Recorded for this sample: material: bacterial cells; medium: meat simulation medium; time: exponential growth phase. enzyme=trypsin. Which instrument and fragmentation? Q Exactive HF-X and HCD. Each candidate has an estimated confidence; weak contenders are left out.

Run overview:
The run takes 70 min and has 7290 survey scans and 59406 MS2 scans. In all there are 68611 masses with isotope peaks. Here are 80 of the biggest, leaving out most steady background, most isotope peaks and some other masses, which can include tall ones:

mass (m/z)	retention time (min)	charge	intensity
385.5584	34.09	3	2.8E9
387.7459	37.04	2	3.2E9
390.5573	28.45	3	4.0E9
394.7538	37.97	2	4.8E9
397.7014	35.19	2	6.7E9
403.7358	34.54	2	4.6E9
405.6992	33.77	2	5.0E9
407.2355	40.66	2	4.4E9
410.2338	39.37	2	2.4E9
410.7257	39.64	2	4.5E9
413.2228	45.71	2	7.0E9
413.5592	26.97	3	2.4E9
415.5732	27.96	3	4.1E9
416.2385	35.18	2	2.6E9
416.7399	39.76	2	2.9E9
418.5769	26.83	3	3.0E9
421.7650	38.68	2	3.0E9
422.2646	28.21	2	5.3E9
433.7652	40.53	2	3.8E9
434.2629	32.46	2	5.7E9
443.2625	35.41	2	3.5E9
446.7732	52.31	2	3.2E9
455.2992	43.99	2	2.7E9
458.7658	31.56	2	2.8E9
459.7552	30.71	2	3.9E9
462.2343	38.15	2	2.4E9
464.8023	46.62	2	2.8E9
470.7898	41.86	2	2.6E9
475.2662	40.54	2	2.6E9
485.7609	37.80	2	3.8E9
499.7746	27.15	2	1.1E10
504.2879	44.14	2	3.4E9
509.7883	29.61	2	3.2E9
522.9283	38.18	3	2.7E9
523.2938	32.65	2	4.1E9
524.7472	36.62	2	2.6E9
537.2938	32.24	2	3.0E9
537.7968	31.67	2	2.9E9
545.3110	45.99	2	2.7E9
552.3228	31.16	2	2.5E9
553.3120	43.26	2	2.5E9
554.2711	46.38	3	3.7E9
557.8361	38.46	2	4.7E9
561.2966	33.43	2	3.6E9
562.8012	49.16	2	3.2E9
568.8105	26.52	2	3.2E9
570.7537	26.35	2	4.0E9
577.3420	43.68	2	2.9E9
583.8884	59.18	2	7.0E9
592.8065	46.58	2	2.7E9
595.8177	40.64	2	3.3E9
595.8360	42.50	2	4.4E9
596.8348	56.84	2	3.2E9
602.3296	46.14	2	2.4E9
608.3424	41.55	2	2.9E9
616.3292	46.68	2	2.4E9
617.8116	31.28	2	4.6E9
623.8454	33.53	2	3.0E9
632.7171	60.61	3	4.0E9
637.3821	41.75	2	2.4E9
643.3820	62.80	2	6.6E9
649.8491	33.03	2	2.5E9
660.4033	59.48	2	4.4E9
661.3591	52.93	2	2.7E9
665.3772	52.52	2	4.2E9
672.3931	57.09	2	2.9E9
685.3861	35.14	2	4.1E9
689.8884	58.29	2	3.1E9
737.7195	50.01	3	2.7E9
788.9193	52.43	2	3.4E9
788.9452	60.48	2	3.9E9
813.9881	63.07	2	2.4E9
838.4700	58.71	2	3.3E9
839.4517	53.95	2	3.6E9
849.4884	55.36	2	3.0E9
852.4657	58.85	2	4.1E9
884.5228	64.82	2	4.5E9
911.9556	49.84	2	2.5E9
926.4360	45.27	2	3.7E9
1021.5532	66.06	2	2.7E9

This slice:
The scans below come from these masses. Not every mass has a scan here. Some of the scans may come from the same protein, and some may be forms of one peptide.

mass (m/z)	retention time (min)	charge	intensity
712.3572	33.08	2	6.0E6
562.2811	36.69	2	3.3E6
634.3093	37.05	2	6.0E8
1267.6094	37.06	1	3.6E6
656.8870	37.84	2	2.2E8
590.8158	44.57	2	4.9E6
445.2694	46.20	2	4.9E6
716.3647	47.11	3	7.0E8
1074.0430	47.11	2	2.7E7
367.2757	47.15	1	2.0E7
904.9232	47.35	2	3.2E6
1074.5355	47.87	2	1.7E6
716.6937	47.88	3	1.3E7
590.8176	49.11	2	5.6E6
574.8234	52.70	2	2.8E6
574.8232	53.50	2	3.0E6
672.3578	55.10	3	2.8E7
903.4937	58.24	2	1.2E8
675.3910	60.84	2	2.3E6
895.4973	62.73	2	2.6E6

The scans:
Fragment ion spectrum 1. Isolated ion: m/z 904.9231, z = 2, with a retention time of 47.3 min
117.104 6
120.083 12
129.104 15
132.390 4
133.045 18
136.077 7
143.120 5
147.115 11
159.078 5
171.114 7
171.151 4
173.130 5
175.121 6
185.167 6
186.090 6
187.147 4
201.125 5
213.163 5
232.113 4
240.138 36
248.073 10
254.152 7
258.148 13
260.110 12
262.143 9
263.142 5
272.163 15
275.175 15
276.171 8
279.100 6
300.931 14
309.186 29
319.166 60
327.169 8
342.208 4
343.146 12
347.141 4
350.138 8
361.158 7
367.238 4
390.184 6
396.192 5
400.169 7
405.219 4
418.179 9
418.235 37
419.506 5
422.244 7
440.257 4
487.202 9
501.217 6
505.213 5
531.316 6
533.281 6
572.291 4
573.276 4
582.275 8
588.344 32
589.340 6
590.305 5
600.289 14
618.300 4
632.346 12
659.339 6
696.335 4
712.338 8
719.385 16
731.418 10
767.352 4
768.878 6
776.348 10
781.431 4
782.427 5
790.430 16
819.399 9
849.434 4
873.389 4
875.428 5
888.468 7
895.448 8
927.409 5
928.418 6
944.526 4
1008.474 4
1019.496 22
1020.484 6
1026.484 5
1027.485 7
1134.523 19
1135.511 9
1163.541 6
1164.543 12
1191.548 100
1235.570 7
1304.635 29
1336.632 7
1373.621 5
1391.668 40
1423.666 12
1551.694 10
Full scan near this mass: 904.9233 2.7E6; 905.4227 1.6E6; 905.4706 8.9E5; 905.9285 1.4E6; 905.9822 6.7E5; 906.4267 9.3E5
Ion assignments:
  147.12 y1
  262.14 y2
  319.17 y3
  418.24 y4
  531.32 y5
  588.34 y6
  719.39 y7
  790.43 y8
  1019.50 y10
  1134.52 y11
  1191.55 y12
  1304.64 y13
  1391.67 y14
  696.34 y14++
  1551.69 y15
  776.35 y15++
  159.08 b2
  258.15 b3
  418.18 b4
  505.21 b5
  618.30 b6
  129.10 y1-H2O
  767.35 y15-H2O++
  240.14 b3-H2O
  400.17 b4-H2O
  487.20 b5-H2O
  600.29 b6-H2O
  390.18 a4
  590.31 a6
  143.12 int LG-CO
  171.11 int LG
  173.13 int TV-CO
  185.17 int LV-CO
  201.13 int TV
  213.16 int LV
  232.11 int VC(+57.02)-CO
  248.07 int C(+57.02)S
  260.11 int VC(+57.02)
  343.15 int TVC(+57.02)-H2O
  347.14 int VC(+57.02)S
  361.16 int TVC(+57.02)
  133.05 Imm-C(cam)
Suggested sequence: GTVC(+57.02)SLGDNDAMGLVGDK
Match probability: 99%

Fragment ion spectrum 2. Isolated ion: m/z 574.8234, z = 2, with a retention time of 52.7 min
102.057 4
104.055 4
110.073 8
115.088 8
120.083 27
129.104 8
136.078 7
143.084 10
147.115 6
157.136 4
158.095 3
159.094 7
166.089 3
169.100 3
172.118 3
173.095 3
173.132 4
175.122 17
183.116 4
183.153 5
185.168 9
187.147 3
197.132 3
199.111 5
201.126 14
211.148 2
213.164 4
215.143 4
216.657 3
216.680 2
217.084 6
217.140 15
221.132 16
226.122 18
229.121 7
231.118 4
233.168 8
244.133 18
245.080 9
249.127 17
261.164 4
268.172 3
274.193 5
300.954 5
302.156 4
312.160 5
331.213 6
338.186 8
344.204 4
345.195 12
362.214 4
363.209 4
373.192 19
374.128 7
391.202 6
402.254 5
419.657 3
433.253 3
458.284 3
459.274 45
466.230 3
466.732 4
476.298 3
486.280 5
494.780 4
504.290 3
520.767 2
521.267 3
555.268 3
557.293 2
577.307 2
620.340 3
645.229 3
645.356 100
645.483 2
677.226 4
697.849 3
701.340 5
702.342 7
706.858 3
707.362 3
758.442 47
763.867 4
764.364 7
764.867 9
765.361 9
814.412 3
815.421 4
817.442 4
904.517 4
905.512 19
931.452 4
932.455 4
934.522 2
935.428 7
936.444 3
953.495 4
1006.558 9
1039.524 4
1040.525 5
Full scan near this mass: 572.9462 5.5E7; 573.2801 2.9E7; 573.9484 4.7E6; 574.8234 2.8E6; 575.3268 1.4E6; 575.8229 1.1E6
Ion assignments:
  175.12 y1
  274.19 y2
  331.21 y3
  402.25 y4
  459.27 y5
  645.36 y6
  758.44 y7
  905.51 y8
  1006.56 y9
  143.08 b2
  244.13 b3
  391.20 b4
  504.29 b5
  158.10 y1-NH3
  494.78 y9-H2O++
  226.12 b3-H2O
  373.19 b4-H2O
  486.28 b5-H2O
  115.09 a2
  363.21 a4
  173.10 int AT
  221.13 int TF-CO
  231.12 int TF-H2O
  233.17 int FI-CO
  249.13 int TF
  261.16 int FI
  344.20 int TFI-H2O
  362.21 int TFI
  433.25 int ATFI
  120.08 Imm-F
  159.09 Imm-W
Suggested sequence: AATFIWGAGVR
Match probability: 99%

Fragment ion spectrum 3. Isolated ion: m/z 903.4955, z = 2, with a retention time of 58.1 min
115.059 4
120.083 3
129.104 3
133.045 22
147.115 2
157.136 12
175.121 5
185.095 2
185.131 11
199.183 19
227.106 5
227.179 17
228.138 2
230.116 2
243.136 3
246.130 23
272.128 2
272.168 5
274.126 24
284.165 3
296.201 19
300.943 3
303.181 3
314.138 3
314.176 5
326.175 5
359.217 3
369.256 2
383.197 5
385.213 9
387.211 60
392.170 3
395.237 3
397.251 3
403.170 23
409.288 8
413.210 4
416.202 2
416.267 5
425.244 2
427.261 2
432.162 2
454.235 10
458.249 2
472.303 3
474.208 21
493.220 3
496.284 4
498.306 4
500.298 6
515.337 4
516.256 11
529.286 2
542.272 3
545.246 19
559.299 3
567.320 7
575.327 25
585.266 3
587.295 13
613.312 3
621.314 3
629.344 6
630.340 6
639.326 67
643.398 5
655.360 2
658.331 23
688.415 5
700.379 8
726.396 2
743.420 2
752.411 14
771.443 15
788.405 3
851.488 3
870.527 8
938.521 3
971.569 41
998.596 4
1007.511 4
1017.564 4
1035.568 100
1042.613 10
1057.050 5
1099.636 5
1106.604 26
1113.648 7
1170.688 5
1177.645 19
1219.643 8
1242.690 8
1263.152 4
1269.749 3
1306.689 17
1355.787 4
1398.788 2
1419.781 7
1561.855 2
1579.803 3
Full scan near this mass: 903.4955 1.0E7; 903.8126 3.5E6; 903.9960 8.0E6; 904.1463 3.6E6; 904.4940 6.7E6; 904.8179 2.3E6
Ion assignments:
  147.12 y1
  395.24 y3
  542.27 y4
  639.33 y5
  752.41 y6
  851.49 y7
  938.52 y8
  1035.57 y9
  1106.60 y10
  1177.65 y11
  1306.69 y12
  1419.78 y13
  1579.80 y14
  227.18 b2
  387.21 b3
  500.30 b4
  629.34 b5
  700.38 b6
  129.10 y1-H2O
  575.33 y5-CH4SO
  621.31 y5-H2O
  688.42 y6-CH4SO
  971.57 y9-CH4SO
  1017.56 y9-H2O
  1042.61 y10-CH4SO
  1113.65 y11-CH4SO
  1242.69 y12-CH4SO
  199.18 a2
  359.22 a3
  472.30 a4
  185.10 int PS
  243.14 int IE
  246.13 int IC(+57.02)-CO
  272.13 int EAA
  274.13 int IC(+57.02)
  284.17 int PSV
  314.18 int IEA
  385.21 int IEAA
  392.17 int PM(+15.99)F
  397.25 int PSVL
  403.17 int C(+57.02)IE
  474.21 int C(+57.02)IEA
  493.22 int PM(+15.99)FT
  516.26 int IC(+57.02)IE
  120.08 Imm-F
  133.05 Imm-C(cam)
Suggested sequence: IIC(+57.02)IEAAPSVLPM(+15.99)FTK
Match probability: 99%

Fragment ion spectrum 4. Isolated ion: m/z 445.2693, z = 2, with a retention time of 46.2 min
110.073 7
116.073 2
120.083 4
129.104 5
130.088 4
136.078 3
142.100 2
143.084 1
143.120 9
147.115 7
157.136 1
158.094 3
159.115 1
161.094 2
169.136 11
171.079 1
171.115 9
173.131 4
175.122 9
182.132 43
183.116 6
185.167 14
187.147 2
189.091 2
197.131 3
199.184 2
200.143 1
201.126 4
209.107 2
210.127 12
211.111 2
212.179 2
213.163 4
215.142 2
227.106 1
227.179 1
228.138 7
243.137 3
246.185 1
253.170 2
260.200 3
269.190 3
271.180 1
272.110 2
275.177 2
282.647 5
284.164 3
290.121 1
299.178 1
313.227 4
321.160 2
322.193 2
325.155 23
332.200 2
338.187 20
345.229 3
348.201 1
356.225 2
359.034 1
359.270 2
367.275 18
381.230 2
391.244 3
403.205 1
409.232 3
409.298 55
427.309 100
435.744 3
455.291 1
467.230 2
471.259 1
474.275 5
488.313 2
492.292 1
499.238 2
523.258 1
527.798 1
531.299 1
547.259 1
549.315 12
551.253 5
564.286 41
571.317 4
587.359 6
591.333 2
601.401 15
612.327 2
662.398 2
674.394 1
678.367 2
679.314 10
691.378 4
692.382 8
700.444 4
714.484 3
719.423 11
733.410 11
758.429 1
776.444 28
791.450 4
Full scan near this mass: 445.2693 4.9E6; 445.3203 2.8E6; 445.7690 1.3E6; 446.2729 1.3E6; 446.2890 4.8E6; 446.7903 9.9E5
Ion assignments:
  147.12 y1
  260.20 y2
  391.24 y3
  492.29 y4
  549.32 y5
  662.40 y6
  719.42 y7
  776.44 y8
  171.12 b2
  228.14 b3
  129.10 y1-H2O
  130.09 y1-NH3
  531.30 y5-H2O
  758.43 y8-H2O
  210.13 b3-H2O
  612.33 b7-H2O
  143.12 a2
  200.14 a3
Suggested sequence: LGGIGTMLK
Match probability: 99%

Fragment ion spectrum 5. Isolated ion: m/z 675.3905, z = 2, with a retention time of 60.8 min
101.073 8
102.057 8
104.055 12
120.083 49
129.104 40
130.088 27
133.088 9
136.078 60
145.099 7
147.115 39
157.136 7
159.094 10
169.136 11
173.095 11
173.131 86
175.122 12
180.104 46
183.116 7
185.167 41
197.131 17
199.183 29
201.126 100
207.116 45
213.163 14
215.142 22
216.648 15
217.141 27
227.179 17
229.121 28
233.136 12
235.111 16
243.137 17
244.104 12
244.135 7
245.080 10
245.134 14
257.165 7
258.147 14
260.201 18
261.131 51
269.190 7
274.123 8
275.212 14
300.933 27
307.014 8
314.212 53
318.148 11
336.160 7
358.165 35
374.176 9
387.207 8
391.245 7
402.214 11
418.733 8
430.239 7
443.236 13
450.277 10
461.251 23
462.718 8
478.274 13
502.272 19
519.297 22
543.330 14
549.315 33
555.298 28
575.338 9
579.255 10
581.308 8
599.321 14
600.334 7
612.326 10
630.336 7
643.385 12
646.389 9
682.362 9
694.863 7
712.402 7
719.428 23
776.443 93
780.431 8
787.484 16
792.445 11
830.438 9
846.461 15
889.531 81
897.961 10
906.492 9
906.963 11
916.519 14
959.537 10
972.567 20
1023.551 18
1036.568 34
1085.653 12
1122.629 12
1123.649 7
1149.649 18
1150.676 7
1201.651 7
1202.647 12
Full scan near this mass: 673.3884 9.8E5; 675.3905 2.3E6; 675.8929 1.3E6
Compared with scan 4, this peptide measures about 460.24 Da heavier. The peaks in common include that scan's y1, y2, y3, y5, y7 and y8.
Ion assignments:
  147.12 y1
  260.20 y2
  391.25 y3
  549.32 y5
  719.43 y7
  776.44 y8
  889.53 y9
  1036.57 y10
  1149.65 y11
  201.13 b2
  314.21 b3
  461.25 b4
  959.54 b10
  129.10 y1-H2O
  130.09 y1-NH3
  972.57 y10-CH4SO
  1085.65 y11-CH4SO
  183.12 b2-H2O
  443.24 b4-H2O
  173.13 a2
  104.06 Imm-M
Suggested sequence: SILM(+15.99)LGGIGTMLK
Match probability: 99%

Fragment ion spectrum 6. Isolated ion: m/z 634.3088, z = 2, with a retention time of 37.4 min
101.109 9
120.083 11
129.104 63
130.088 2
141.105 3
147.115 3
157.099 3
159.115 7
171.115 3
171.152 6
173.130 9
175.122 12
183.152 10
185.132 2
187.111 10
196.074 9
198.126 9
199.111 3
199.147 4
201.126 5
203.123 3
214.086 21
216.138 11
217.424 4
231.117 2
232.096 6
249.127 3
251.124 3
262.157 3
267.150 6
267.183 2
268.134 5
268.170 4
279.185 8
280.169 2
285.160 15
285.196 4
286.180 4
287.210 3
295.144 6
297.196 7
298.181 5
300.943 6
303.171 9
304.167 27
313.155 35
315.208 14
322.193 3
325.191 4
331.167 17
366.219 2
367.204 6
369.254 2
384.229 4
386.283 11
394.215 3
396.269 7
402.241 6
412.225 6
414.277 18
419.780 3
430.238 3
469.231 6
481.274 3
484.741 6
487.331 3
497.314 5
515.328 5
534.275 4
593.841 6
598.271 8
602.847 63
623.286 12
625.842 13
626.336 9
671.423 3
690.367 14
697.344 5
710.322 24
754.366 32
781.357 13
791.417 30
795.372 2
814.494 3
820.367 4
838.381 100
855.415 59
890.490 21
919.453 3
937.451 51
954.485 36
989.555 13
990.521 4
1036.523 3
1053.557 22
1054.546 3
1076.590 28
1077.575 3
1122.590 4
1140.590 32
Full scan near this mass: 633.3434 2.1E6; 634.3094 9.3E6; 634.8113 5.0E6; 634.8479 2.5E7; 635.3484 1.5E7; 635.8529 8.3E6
Ion assignments:
  175.12 y1
  304.17 y2
  623.29 y5
  710.32 y6
  781.36 y7
  838.38 y8
  937.45 y9
  469.23 y9++
  1036.52 y10
  232.10 b3
  331.17 b4
  430.24 b5
  820.37 y8-H2O
  214.09 b3-H2O
  313.16 b4-H2O
  412.23 b5-H2O
  303.17 a4
  402.24 a5
  268.17 int SVV-H2O
  286.18 int SVV
  120.08 Imm-F
Suggested sequence: GSSVVGASGFDER
Match probability: 99%
Probably co-isolated: KSVVTGVEM(+15.99)FR (2+, m/z 634.85): b2 216.14, b3 315.21, y2 322.19, b4 414.28, b5 515.33, y4 598.27, b7 671.42, y5 697.34, y6 754.37, y7 855.42, y8 954.49, y9 1053.56, y10 1140.59

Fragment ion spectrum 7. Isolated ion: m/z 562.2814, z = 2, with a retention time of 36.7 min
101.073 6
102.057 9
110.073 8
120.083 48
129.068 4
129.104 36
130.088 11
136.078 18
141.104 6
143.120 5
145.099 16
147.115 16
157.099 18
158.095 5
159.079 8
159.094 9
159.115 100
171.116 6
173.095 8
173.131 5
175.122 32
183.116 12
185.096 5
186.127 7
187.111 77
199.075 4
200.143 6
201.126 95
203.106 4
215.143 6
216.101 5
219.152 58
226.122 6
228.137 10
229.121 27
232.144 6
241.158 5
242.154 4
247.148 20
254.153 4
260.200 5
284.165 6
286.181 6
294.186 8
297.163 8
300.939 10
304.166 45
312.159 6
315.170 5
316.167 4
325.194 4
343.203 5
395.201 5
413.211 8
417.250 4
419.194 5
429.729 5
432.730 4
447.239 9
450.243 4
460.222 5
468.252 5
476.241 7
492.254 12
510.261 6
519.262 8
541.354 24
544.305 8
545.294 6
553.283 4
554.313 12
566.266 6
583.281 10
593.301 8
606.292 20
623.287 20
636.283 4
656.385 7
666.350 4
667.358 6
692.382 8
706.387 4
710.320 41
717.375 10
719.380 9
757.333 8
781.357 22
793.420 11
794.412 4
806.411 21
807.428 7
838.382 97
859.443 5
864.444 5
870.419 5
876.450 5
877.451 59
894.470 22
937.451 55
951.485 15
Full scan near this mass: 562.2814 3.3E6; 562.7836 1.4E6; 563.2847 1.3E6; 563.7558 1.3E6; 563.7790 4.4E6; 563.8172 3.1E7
Relative to scan 6, this peptide measures about 144.05 Da lighter. Shared peaks include that scan's y1, y2, y5, y6, y7, y8 and y9. Shifted by that mass: that scan's b4 to 187.11 (b2 here), b5 to 286.18 (b3 here).
Ion assignments:
  175.12 y1
  304.17 y2
  419.19 y3
  566.27 y4
  623.29 y5
  710.32 y6
  781.36 y7
  838.38 y8
  937.45 y9
  187.11 b2
  286.18 b3
  343.20 b4
  158.10 y1-NH3
  460.22 y9-H2O++
  325.19 b4-H2O
  159.12 a2
  216.10 int GAS
  228.14 int VGA
  315.17 int VGAS
  102.06 Imm-E
  120.08 Imm-F
Suggested sequence: SVVGASGFDER
Match probability: 99%

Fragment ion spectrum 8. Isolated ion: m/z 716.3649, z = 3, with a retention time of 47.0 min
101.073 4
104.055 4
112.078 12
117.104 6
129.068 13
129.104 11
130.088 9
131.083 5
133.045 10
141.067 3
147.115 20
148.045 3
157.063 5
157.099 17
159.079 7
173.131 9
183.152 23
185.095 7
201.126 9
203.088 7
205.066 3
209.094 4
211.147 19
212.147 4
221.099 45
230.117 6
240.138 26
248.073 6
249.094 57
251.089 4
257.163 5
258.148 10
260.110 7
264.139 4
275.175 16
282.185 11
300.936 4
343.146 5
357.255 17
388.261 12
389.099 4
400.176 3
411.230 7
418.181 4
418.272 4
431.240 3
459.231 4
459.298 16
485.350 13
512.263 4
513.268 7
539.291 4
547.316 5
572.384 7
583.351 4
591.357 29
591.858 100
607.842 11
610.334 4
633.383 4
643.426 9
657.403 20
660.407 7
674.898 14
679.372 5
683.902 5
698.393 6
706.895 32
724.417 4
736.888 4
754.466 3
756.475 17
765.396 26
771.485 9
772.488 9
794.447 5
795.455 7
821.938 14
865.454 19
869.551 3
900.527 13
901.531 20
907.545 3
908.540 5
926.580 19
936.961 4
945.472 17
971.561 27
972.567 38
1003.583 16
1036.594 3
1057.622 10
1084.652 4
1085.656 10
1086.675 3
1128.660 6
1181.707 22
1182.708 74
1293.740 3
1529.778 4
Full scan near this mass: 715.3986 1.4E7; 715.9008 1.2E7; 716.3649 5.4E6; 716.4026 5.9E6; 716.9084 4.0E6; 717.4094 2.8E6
Relative to scan 1, this peptide measures about 338.24 Da heavier. Recurring here: scan 1's b2, b3, b4 and y1. Moved by the same mass: scan 1's y3 to 657.40 (y6 here), y4 to 756.48 (y7 here), y5 to 869.55 (y8 here), y6 to 926.58 (y9 here), y7 to 1057.62 (y10 here).
Ion assignments:
  147.12 y1
  357.26 y3
  485.35 y4
  657.40 y6
  756.48 y7
  869.55 y8
  926.58 y9
  1057.62 y10
  1128.66 y11
  679.37 y13++
  736.89 y14++
  1529.78 y15
  765.40 y15++
  821.94 y16++
  865.45 y17++
  945.47 y18++
  159.08 b2
  258.15 b3
  418.18 b4
  129.10 y1-H2O
  130.09 y1-NH3
  583.35 y5-NH3
  936.96 y18-NH3++
  141.07 b2-H2O
  240.14 b3-H2O
  131.08 a2
  260.11 int AMG
  104.06 Imm-M
  133.05 Imm-C(cam)
Suggested sequence: GTVC(+57.02)SLGDNDAMGLVGDKPLK
Match probability: 99%
Probably co-isolated: M(+15.99)TPLAEQALALQK (2+, m/z 715.40): b2 249.09, y2 275.18, y3 388.26, b4 459.23, y4 459.30, y5 572.38, y6 643.43, y7 771.49, y8 900.53, y9 971.56, y10 1084.65, y11 1181.71

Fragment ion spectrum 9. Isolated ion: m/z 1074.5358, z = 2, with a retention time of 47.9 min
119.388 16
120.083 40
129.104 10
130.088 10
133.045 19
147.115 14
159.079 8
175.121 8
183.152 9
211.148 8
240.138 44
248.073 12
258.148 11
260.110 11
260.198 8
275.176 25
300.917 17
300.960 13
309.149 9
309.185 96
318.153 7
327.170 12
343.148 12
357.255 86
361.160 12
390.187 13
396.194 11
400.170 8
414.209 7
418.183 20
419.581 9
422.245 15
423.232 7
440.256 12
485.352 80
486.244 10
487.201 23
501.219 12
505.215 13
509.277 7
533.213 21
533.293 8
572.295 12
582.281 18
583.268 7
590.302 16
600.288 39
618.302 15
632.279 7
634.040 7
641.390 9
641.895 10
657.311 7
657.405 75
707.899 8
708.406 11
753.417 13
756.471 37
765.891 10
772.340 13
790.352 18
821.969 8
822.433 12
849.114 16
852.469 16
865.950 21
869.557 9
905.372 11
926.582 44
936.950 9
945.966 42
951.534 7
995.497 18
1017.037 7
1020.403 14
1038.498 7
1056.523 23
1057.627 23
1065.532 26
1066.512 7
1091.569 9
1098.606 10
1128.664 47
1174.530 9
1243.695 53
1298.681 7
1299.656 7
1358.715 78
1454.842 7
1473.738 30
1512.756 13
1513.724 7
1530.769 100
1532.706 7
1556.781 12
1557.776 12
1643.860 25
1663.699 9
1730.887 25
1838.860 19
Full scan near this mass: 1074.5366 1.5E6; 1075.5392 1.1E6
Compared with scan 8, this peptide measures about 0.98 Da heavier. The peaks in common include that scan's y3, y4, y6, y7, y8, y9, y10 and y11. Moved by the same mass, divided by the ion's charge: that scan's y15 to 1530.77, y15++ to 765.89, y16++ to 822.43, y17++ to 865.95, y18++ to 945.97.
Ion assignments:
  147.12 y1
  260.20 y2
  357.26 y3
  485.35 y4
  657.41 y6
  756.47 y7
  869.56 y8
  926.58 y9
  1057.63 y10
  1128.66 y11
  1243.70 y12
  1358.72 y13
  1473.74 y14
  1530.77 y15
  765.89 y15++
  1643.86 y16
  822.43 y16++
  1730.89 y17
  865.95 y17++
  945.97 y18++
  995.50 y19++
  159.08 b2
  258.15 b3
  418.18 b4
  505.22 b5
  618.30 b6
  790.35 b8
  905.37 b9
  1020.40 b10
  1663.70 b17
  129.10 y1-H2O
  130.09 y1-NH3
  1512.76 y15-H2O
  1513.72 y15-NH3
  936.95 y18-H2O++
  240.14 b3-H2O
  400.17 b4-H2O
  487.20 b5-H2O
  600.29 b6-H2O
  657.31 b7-H2O
  772.34 b8-H2O
  390.19 a4
  590.30 a6
  1065.53 parent-H2O++
  183.15 int PL-CO
  211.15 int PL
  248.07 int C(+57.02)S
  260.11 int VC(+57.02)
  343.15 int TVC(+57.02)-H2O
  361.16 int TVC(+57.02)
  133.05 Imm-C(cam)
Suggested sequence: GTVC(+57.02)SLGDN(+0.98)DAMGLVGDKPLK
Match probability: 99%

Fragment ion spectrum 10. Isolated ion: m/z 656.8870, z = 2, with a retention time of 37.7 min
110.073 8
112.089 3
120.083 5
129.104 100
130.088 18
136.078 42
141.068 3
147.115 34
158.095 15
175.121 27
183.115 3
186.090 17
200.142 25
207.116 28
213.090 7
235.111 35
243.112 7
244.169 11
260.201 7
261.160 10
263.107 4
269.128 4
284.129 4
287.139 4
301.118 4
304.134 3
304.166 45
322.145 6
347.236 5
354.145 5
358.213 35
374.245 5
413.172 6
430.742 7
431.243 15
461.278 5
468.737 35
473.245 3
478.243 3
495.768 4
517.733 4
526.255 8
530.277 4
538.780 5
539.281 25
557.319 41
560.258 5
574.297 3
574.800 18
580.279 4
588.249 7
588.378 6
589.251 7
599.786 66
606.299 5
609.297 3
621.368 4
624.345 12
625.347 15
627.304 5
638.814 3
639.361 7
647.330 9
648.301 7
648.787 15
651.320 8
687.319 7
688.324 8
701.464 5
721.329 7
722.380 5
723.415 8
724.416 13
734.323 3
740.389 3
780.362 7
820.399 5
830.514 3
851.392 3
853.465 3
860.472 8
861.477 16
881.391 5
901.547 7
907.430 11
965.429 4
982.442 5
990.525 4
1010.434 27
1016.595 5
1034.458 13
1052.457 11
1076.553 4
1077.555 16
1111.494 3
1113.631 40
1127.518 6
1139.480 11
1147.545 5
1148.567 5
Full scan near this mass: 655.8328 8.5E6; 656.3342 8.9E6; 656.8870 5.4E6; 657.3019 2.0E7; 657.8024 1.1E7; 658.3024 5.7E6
Ion assignments:
  147.12 y1
  261.16 y2
  374.25 y3
  588.38 y5
  701.46 y6
  830.51 y7
  901.55 y8
  1113.63 y10
  557.32 y10++
  621.37 y11++
  200.14 b2
  129.10 y1-H2O
  130.09 y1-NH3
  183.12 b2-NH3
Suggested sequence: AKPDAEITIINK
Match probability: 99%
Probably co-isolated: NAGYSVDGAMAEK (2+, m/z 656.80): b2 186.09, b3 243.11, y4 478.24, y6 606.30, y7 721.33, y8 820.40, y9 907.43, y11 1127.52

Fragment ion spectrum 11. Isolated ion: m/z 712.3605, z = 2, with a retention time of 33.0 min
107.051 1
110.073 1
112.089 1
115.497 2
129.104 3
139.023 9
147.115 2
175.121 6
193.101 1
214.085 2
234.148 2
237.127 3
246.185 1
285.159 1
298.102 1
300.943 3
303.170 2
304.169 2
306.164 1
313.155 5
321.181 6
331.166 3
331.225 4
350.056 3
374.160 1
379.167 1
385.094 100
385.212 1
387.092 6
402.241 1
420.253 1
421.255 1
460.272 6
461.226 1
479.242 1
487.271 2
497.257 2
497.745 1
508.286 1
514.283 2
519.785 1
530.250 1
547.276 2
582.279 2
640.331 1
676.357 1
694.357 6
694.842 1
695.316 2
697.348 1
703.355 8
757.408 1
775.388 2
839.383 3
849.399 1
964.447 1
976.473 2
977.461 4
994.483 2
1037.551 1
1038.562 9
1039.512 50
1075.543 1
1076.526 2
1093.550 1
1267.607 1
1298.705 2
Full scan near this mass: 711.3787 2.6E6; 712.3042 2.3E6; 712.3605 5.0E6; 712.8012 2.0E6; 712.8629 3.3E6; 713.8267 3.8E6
Relative to scan 6, the neutral mass is about 156.10 Da heavier. Recurring here: scan 6's b4 and y1. Moved by the same mass, divided by the ion's charge: that scan's y2 to 460.27 (y3 here), y8 to 994.48 (y9 here), y9 to 1093.55 (y10 here), y9++ to 547.28 (y10++ here).
Ion assignments:
  175.12 y1
  331.23 y2
  460.27 y3
  994.48 y9
  497.75 y9++
  1093.55 y10
  547.28 y10++
  640.33 y12++
  331.17 b4
  964.45 b11
  849.40 y7-NH3
  976.47 y9-H2O
  977.46 y9-NH3
  1075.54 y10-H2O
  1076.53 y10-NH3
  214.09 b3-H2O
  313.16 b4-H2O
  303.17 a4
  703.36 parent-H2O++
  112.09 Imm-R-NH3
Suggested sequence: GSSVVGASGFDERR
Match probability: 95%

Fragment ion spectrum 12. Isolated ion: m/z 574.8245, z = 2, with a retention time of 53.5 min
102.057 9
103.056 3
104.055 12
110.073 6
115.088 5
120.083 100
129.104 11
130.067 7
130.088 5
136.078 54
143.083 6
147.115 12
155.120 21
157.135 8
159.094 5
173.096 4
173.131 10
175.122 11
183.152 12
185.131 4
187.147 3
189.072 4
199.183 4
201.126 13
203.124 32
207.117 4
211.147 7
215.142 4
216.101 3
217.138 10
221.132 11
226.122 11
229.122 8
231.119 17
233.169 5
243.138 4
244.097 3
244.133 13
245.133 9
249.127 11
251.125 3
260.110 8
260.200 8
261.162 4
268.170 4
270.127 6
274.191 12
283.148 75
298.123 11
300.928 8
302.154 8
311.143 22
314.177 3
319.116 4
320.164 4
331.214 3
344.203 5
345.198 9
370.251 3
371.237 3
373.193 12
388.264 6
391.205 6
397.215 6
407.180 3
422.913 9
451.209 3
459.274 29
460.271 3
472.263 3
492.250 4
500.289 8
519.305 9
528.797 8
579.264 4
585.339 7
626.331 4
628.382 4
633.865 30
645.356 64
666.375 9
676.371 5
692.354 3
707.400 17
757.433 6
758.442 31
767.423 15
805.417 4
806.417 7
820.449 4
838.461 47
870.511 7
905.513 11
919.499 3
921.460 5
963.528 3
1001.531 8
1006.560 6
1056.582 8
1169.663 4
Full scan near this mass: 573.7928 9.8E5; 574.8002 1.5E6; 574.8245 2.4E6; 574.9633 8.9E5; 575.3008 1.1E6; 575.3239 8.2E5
Same precursor as scan 2. Recurring here: scan 2's y1, y2, y3, y5, y6, y7, y8 and y9.
Ion assignments:
  175.12 y1
  274.19 y2
  331.21 y3
  459.27 y5
  645.36 y6
  758.44 y7
  905.51 y8
  1006.56 y9
  143.08 b2
  244.13 b3
  391.21 b4
  226.12 b3-H2O
  373.19 b4-H2O
  115.09 a2
  302.15 int ATF-H2O
  320.16 int ATF
  120.08 Imm-F
  159.09 Imm-W
Suggested sequence: AATFIWGAGVR
Match probability: 99%
Probably co-isolated: FYATFMQIK (2+, m/z 574.80): y1 147.12, y2 260.20, b2 311.14, y3 388.26, y4 519.31, y5 666.38, y6 767.42, y7 838.46, y8 1001.53

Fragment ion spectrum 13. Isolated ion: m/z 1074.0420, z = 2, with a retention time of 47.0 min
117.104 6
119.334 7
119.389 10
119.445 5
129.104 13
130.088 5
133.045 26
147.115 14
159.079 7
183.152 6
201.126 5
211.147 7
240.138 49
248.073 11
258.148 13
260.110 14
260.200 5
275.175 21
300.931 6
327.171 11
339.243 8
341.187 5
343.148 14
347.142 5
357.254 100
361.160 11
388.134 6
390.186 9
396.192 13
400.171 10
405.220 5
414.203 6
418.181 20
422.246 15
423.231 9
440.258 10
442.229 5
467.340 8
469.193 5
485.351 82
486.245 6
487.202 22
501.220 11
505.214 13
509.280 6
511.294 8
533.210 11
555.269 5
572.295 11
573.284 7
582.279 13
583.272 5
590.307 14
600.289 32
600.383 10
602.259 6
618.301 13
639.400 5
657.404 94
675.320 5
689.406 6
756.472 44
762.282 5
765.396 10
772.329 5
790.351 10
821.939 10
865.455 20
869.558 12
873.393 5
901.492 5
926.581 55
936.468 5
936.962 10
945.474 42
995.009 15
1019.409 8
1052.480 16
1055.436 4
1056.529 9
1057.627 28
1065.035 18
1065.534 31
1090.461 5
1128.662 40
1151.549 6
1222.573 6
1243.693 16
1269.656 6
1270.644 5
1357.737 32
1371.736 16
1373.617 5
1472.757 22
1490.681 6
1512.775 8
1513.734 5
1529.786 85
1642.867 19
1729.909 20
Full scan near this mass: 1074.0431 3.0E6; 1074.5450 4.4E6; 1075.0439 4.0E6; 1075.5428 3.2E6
The same neutral mass as scan 8, at another charge and at about the same time. Recurring here: scan 8's y9, y10, y11, y15, y15++, y16++, y17++ and y18++.
Ion assignments:
  147.12 y1
  260.20 y2
  357.25 y3
  485.35 y4
  600.38 y5
  657.40 y6
  756.47 y7
  869.56 y8
  926.58 y9
  1057.63 y10
  1128.66 y11
  1243.69 y12
  1357.74 y13
  1472.76 y14
  1529.79 y15
  765.40 y15++
  1642.87 y16
  821.94 y16++
  1729.91 y17
  865.46 y17++
  945.47 y18++
  995.01 y19++
  159.08 b2
  258.15 b3
  418.18 b4
  505.21 b5
  618.30 b6
  675.32 b7
  790.35 b8
  1090.46 b11
  1490.68 b15
  129.10 y1-H2O
  130.09 y1-NH3
  339.24 y3-H2O
  467.34 y4-H2O
  936.47 y18-H2O++
  936.96 y18-NH3++
  240.14 b3-H2O
  400.17 b4-H2O
  487.20 b5-H2O
  600.29 b6-H2O
  390.19 a4
  590.31 a6
  1065.04 parent-H2O++
  1065.53 parent-NH3++
  183.15 int PL-CO
  201.13 int TV
  211.15 int PL
  248.07 int C(+57.02)S
  260.11 int VC(+57.02)
  341.19 int DKP
  343.15 int TVC(+57.02)-H2O
  347.14 int VC(+57.02)S
  361.16 int TVC(+57.02)
  133.05 Imm-C(cam)
Suggested sequence: GTVC(+57.02)SLGDNDAMGLVGDKPLK
Match probability: 99%

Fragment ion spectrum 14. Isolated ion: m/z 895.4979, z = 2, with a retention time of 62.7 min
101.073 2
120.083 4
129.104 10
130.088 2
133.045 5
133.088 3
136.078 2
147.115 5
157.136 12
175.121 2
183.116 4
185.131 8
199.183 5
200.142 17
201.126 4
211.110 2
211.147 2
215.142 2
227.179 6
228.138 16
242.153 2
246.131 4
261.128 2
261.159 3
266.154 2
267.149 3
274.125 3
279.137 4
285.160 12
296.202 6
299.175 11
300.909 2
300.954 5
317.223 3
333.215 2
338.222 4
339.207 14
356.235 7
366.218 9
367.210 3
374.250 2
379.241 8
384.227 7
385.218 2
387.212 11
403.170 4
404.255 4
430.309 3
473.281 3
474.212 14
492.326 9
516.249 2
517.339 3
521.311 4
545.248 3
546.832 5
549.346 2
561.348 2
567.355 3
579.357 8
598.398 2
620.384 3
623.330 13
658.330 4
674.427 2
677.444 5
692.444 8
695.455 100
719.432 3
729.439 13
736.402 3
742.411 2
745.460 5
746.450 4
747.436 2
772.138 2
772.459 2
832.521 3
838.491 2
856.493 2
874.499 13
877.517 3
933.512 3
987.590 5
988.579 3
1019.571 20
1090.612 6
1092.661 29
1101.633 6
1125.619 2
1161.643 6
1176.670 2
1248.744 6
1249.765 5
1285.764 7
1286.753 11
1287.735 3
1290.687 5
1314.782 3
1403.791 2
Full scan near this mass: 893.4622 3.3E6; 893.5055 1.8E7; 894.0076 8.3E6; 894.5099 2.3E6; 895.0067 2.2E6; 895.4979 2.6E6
Relative to scan 3, this peptide measures about 16.00 Da lighter. Recurring here: that scan's b2, b3 and y1. Shifted by that mass: that scan's y5 to 623.33, y9 to 1019.57, y10 to 1090.61, y11 to 1161.64, y12 to 1290.69.
Ion assignments:
  147.12 y1
  623.33 y5
  1019.57 y9
  1090.61 y10
  1161.64 y11
  1290.69 y12
  1403.79 y13
  227.18 b2
  387.21 b3
  129.10 y1-H2O
  130.09 y1-NH3
  199.18 a2
  120.08 Imm-F
  133.05 Imm-C(cam)
Suggested sequence: IIC(+57.02)IEAAPSVLPMFTK
Match probability: 90%

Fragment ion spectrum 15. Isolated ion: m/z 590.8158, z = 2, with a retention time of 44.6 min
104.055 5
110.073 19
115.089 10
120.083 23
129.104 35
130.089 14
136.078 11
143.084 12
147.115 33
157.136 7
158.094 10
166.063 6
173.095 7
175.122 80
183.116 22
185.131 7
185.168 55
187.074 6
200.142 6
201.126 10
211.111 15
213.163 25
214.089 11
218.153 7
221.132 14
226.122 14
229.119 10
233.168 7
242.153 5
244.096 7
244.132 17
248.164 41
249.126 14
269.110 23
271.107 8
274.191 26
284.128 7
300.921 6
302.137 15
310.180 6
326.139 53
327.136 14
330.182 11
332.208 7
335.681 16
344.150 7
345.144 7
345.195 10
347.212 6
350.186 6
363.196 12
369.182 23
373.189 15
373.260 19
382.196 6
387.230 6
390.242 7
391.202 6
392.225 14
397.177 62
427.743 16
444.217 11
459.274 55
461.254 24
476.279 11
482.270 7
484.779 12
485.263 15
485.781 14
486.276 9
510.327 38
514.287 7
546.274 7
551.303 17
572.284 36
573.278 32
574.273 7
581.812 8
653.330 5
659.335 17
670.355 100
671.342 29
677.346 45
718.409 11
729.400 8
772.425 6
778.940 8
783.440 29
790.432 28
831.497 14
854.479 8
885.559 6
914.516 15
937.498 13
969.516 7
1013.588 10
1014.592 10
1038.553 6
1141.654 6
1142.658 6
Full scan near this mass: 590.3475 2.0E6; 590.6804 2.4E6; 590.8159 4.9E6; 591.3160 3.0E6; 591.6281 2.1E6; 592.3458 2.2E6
Relative to scan 12, the neutral mass is about 31.98 Da heavier. Recurring here: that scan's b2, b3, b4, y1, y2 and y5. Shifted by that mass: that scan's y6 to 677.35, y7 to 790.43, y8 to 937.50, y9 to 1038.55.
Ion assignments:
  175.12 y1
  274.19 y2
  459.27 y5
  677.35 y6
  790.43 y7
  937.50 y8
  1038.55 y9
  143.08 b2
  244.13 b3
  391.20 b4
  158.09 y1-NH3
  226.12 b3-H2O
  373.19 b4-H2O
  486.28 b5-H2O
  115.09 a2
  581.81 parent-H2O++
  120.08 Imm-F
Suggested sequence: AATFIW(+31.99)GAGVR
Match probability: 90%

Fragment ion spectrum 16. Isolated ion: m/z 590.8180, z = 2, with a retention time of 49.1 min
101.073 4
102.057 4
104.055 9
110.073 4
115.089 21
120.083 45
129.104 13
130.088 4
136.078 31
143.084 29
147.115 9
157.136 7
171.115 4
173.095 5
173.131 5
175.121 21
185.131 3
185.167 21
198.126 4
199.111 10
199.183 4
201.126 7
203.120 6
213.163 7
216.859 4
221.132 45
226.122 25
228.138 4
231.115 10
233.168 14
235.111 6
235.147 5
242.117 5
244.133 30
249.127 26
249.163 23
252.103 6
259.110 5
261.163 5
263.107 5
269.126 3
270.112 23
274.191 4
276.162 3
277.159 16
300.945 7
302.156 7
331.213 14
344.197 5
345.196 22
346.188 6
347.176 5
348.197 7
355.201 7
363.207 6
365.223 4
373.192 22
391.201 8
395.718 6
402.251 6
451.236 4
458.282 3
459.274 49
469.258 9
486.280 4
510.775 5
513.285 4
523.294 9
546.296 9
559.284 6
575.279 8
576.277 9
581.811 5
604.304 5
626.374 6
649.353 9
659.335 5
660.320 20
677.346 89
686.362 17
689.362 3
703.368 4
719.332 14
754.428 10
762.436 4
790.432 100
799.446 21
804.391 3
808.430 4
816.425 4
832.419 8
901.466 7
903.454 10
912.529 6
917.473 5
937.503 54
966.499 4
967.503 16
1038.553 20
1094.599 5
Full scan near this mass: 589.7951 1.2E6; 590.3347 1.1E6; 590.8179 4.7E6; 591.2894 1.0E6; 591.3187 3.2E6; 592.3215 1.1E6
Same precursor as scan 15, but 5 min later. Recurring here: that scan's b4, y1, y2, y5, y6, y7, y8 and y9.
Ion assignments:
  175.12 y1
  274.19 y2
  331.21 y3
  402.25 y4
  459.27 y5
  677.35 y6
  790.43 y7
  395.72 y7++
  937.50 y8
  469.26 y8++
  1038.55 y9
  143.08 b2
  244.13 b3
  391.20 b4
  660.32 y6-NH3
  510.78 y9-H2O++
  546.30 y10-H2O++
  226.12 b3-H2O
  373.19 b4-H2O
  486.28 b5-H2O
  115.09 a2
  363.21 a4
  581.81 parent-H2O++
  173.10 int AT
  221.13 int TF-CO
  228.14 int AGV
  231.12 int TF-H2O
  233.17 int FI-CO
  249.13 int TF
  261.16 int FI
  120.08 Imm-F
Suggested sequence: AATFIW(+31.99)GAGVR
Match probability: 90%

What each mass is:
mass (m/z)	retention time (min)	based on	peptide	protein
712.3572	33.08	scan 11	GSSVVGASGFDERR	Putative NAD-disulfide oxidoreductase (A0A2X0S4Y5)
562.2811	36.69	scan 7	SVVGASGFDER	Putative NAD-disulfide oxidoreductase (A0A2X0S4Y5)
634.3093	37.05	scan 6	GSSVVGASGFDER	Putative NAD-disulfide oxidoreductase (A0A2X0S4Y5)
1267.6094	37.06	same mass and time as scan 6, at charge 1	GSSVVGASGFDER	Putative NAD-disulfide oxidoreductase (A0A2X0S4Y5)
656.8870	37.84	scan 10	AKPDAEITIINK	Putative NAD-disulfide oxidoreductase (A0A2X0S4Y5)
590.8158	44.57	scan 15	AATFIW(+31.99)GAGVR	Putative NAD-disulfide oxidoreductase (A0A2X0S4Y5)
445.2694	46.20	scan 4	LGGIGTMLK	Putative NAD-disulfide oxidoreductase (A0A2X0S4Y5)
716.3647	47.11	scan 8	GTVC(+57.02)SLGDNDAMGLVGDKPLK	Putative NAD-disulfide oxidoreductase (A0A2X0S4Y5)
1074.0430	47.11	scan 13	GTVC(+57.02)SLGDNDAMGLVGDKPLK	Putative NAD-disulfide oxidoreductase (A0A2X0S4Y5)
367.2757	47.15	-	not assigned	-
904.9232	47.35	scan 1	GTVC(+57.02)SLGDNDAMGLVGDK	Putative NAD-disulfide oxidoreductase (A0A2X0S4Y5)
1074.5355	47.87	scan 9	GTVC(+57.02)SLGDN(+0.98)DAMGLVGDKPLK	Putative NAD-disulfide oxidoreductase (A0A2X0S4Y5)
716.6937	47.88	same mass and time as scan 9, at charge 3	GTVC(+57.02)SLGDN(+0.98)DAMGLVGDKPLK	Putative NAD-disulfide oxidoreductase (A0A2X0S4Y5)
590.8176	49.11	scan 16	AATFIW(+31.99)GAGVR	Putative NAD-disulfide oxidoreductase (A0A2X0S4Y5)
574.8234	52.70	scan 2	AATFIWGAGVR	Putative NAD-disulfide oxidoreductase (A0A2X0S4Y5)
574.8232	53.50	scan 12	AATFIWGAGVR	Putative NAD-disulfide oxidoreductase (A0A2X0S4Y5)
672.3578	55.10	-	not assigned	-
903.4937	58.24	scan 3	IIC(+57.02)IEAAPSVLPM(+15.99)FTK	Putative NAD-disulfide oxidoreductase (A0A2X0S4Y5)
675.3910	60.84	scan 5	SILM(+15.99)LGGIGTMLK	Putative NAD-disulfide oxidoreductase (A0A2X0S4Y5)
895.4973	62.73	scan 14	IIC(+57.02)IEAAPSVLPMFTK	Putative NAD-disulfide oxidoreductase (A0A2X0S4Y5)

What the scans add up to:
- Scans 1, 2, 3, 4, 5, 6, 7, 8, 9, 10, 11, 12, 13, 14, 15 and 16: 10 peptides of Putative NAD-disulfide oxidoreductase (BTBSAS_220014, A0A2X0S4Y5). These scans cover residues 25-36, 191-206, 250-274, 345-365 and 380-392 of its 400 residues.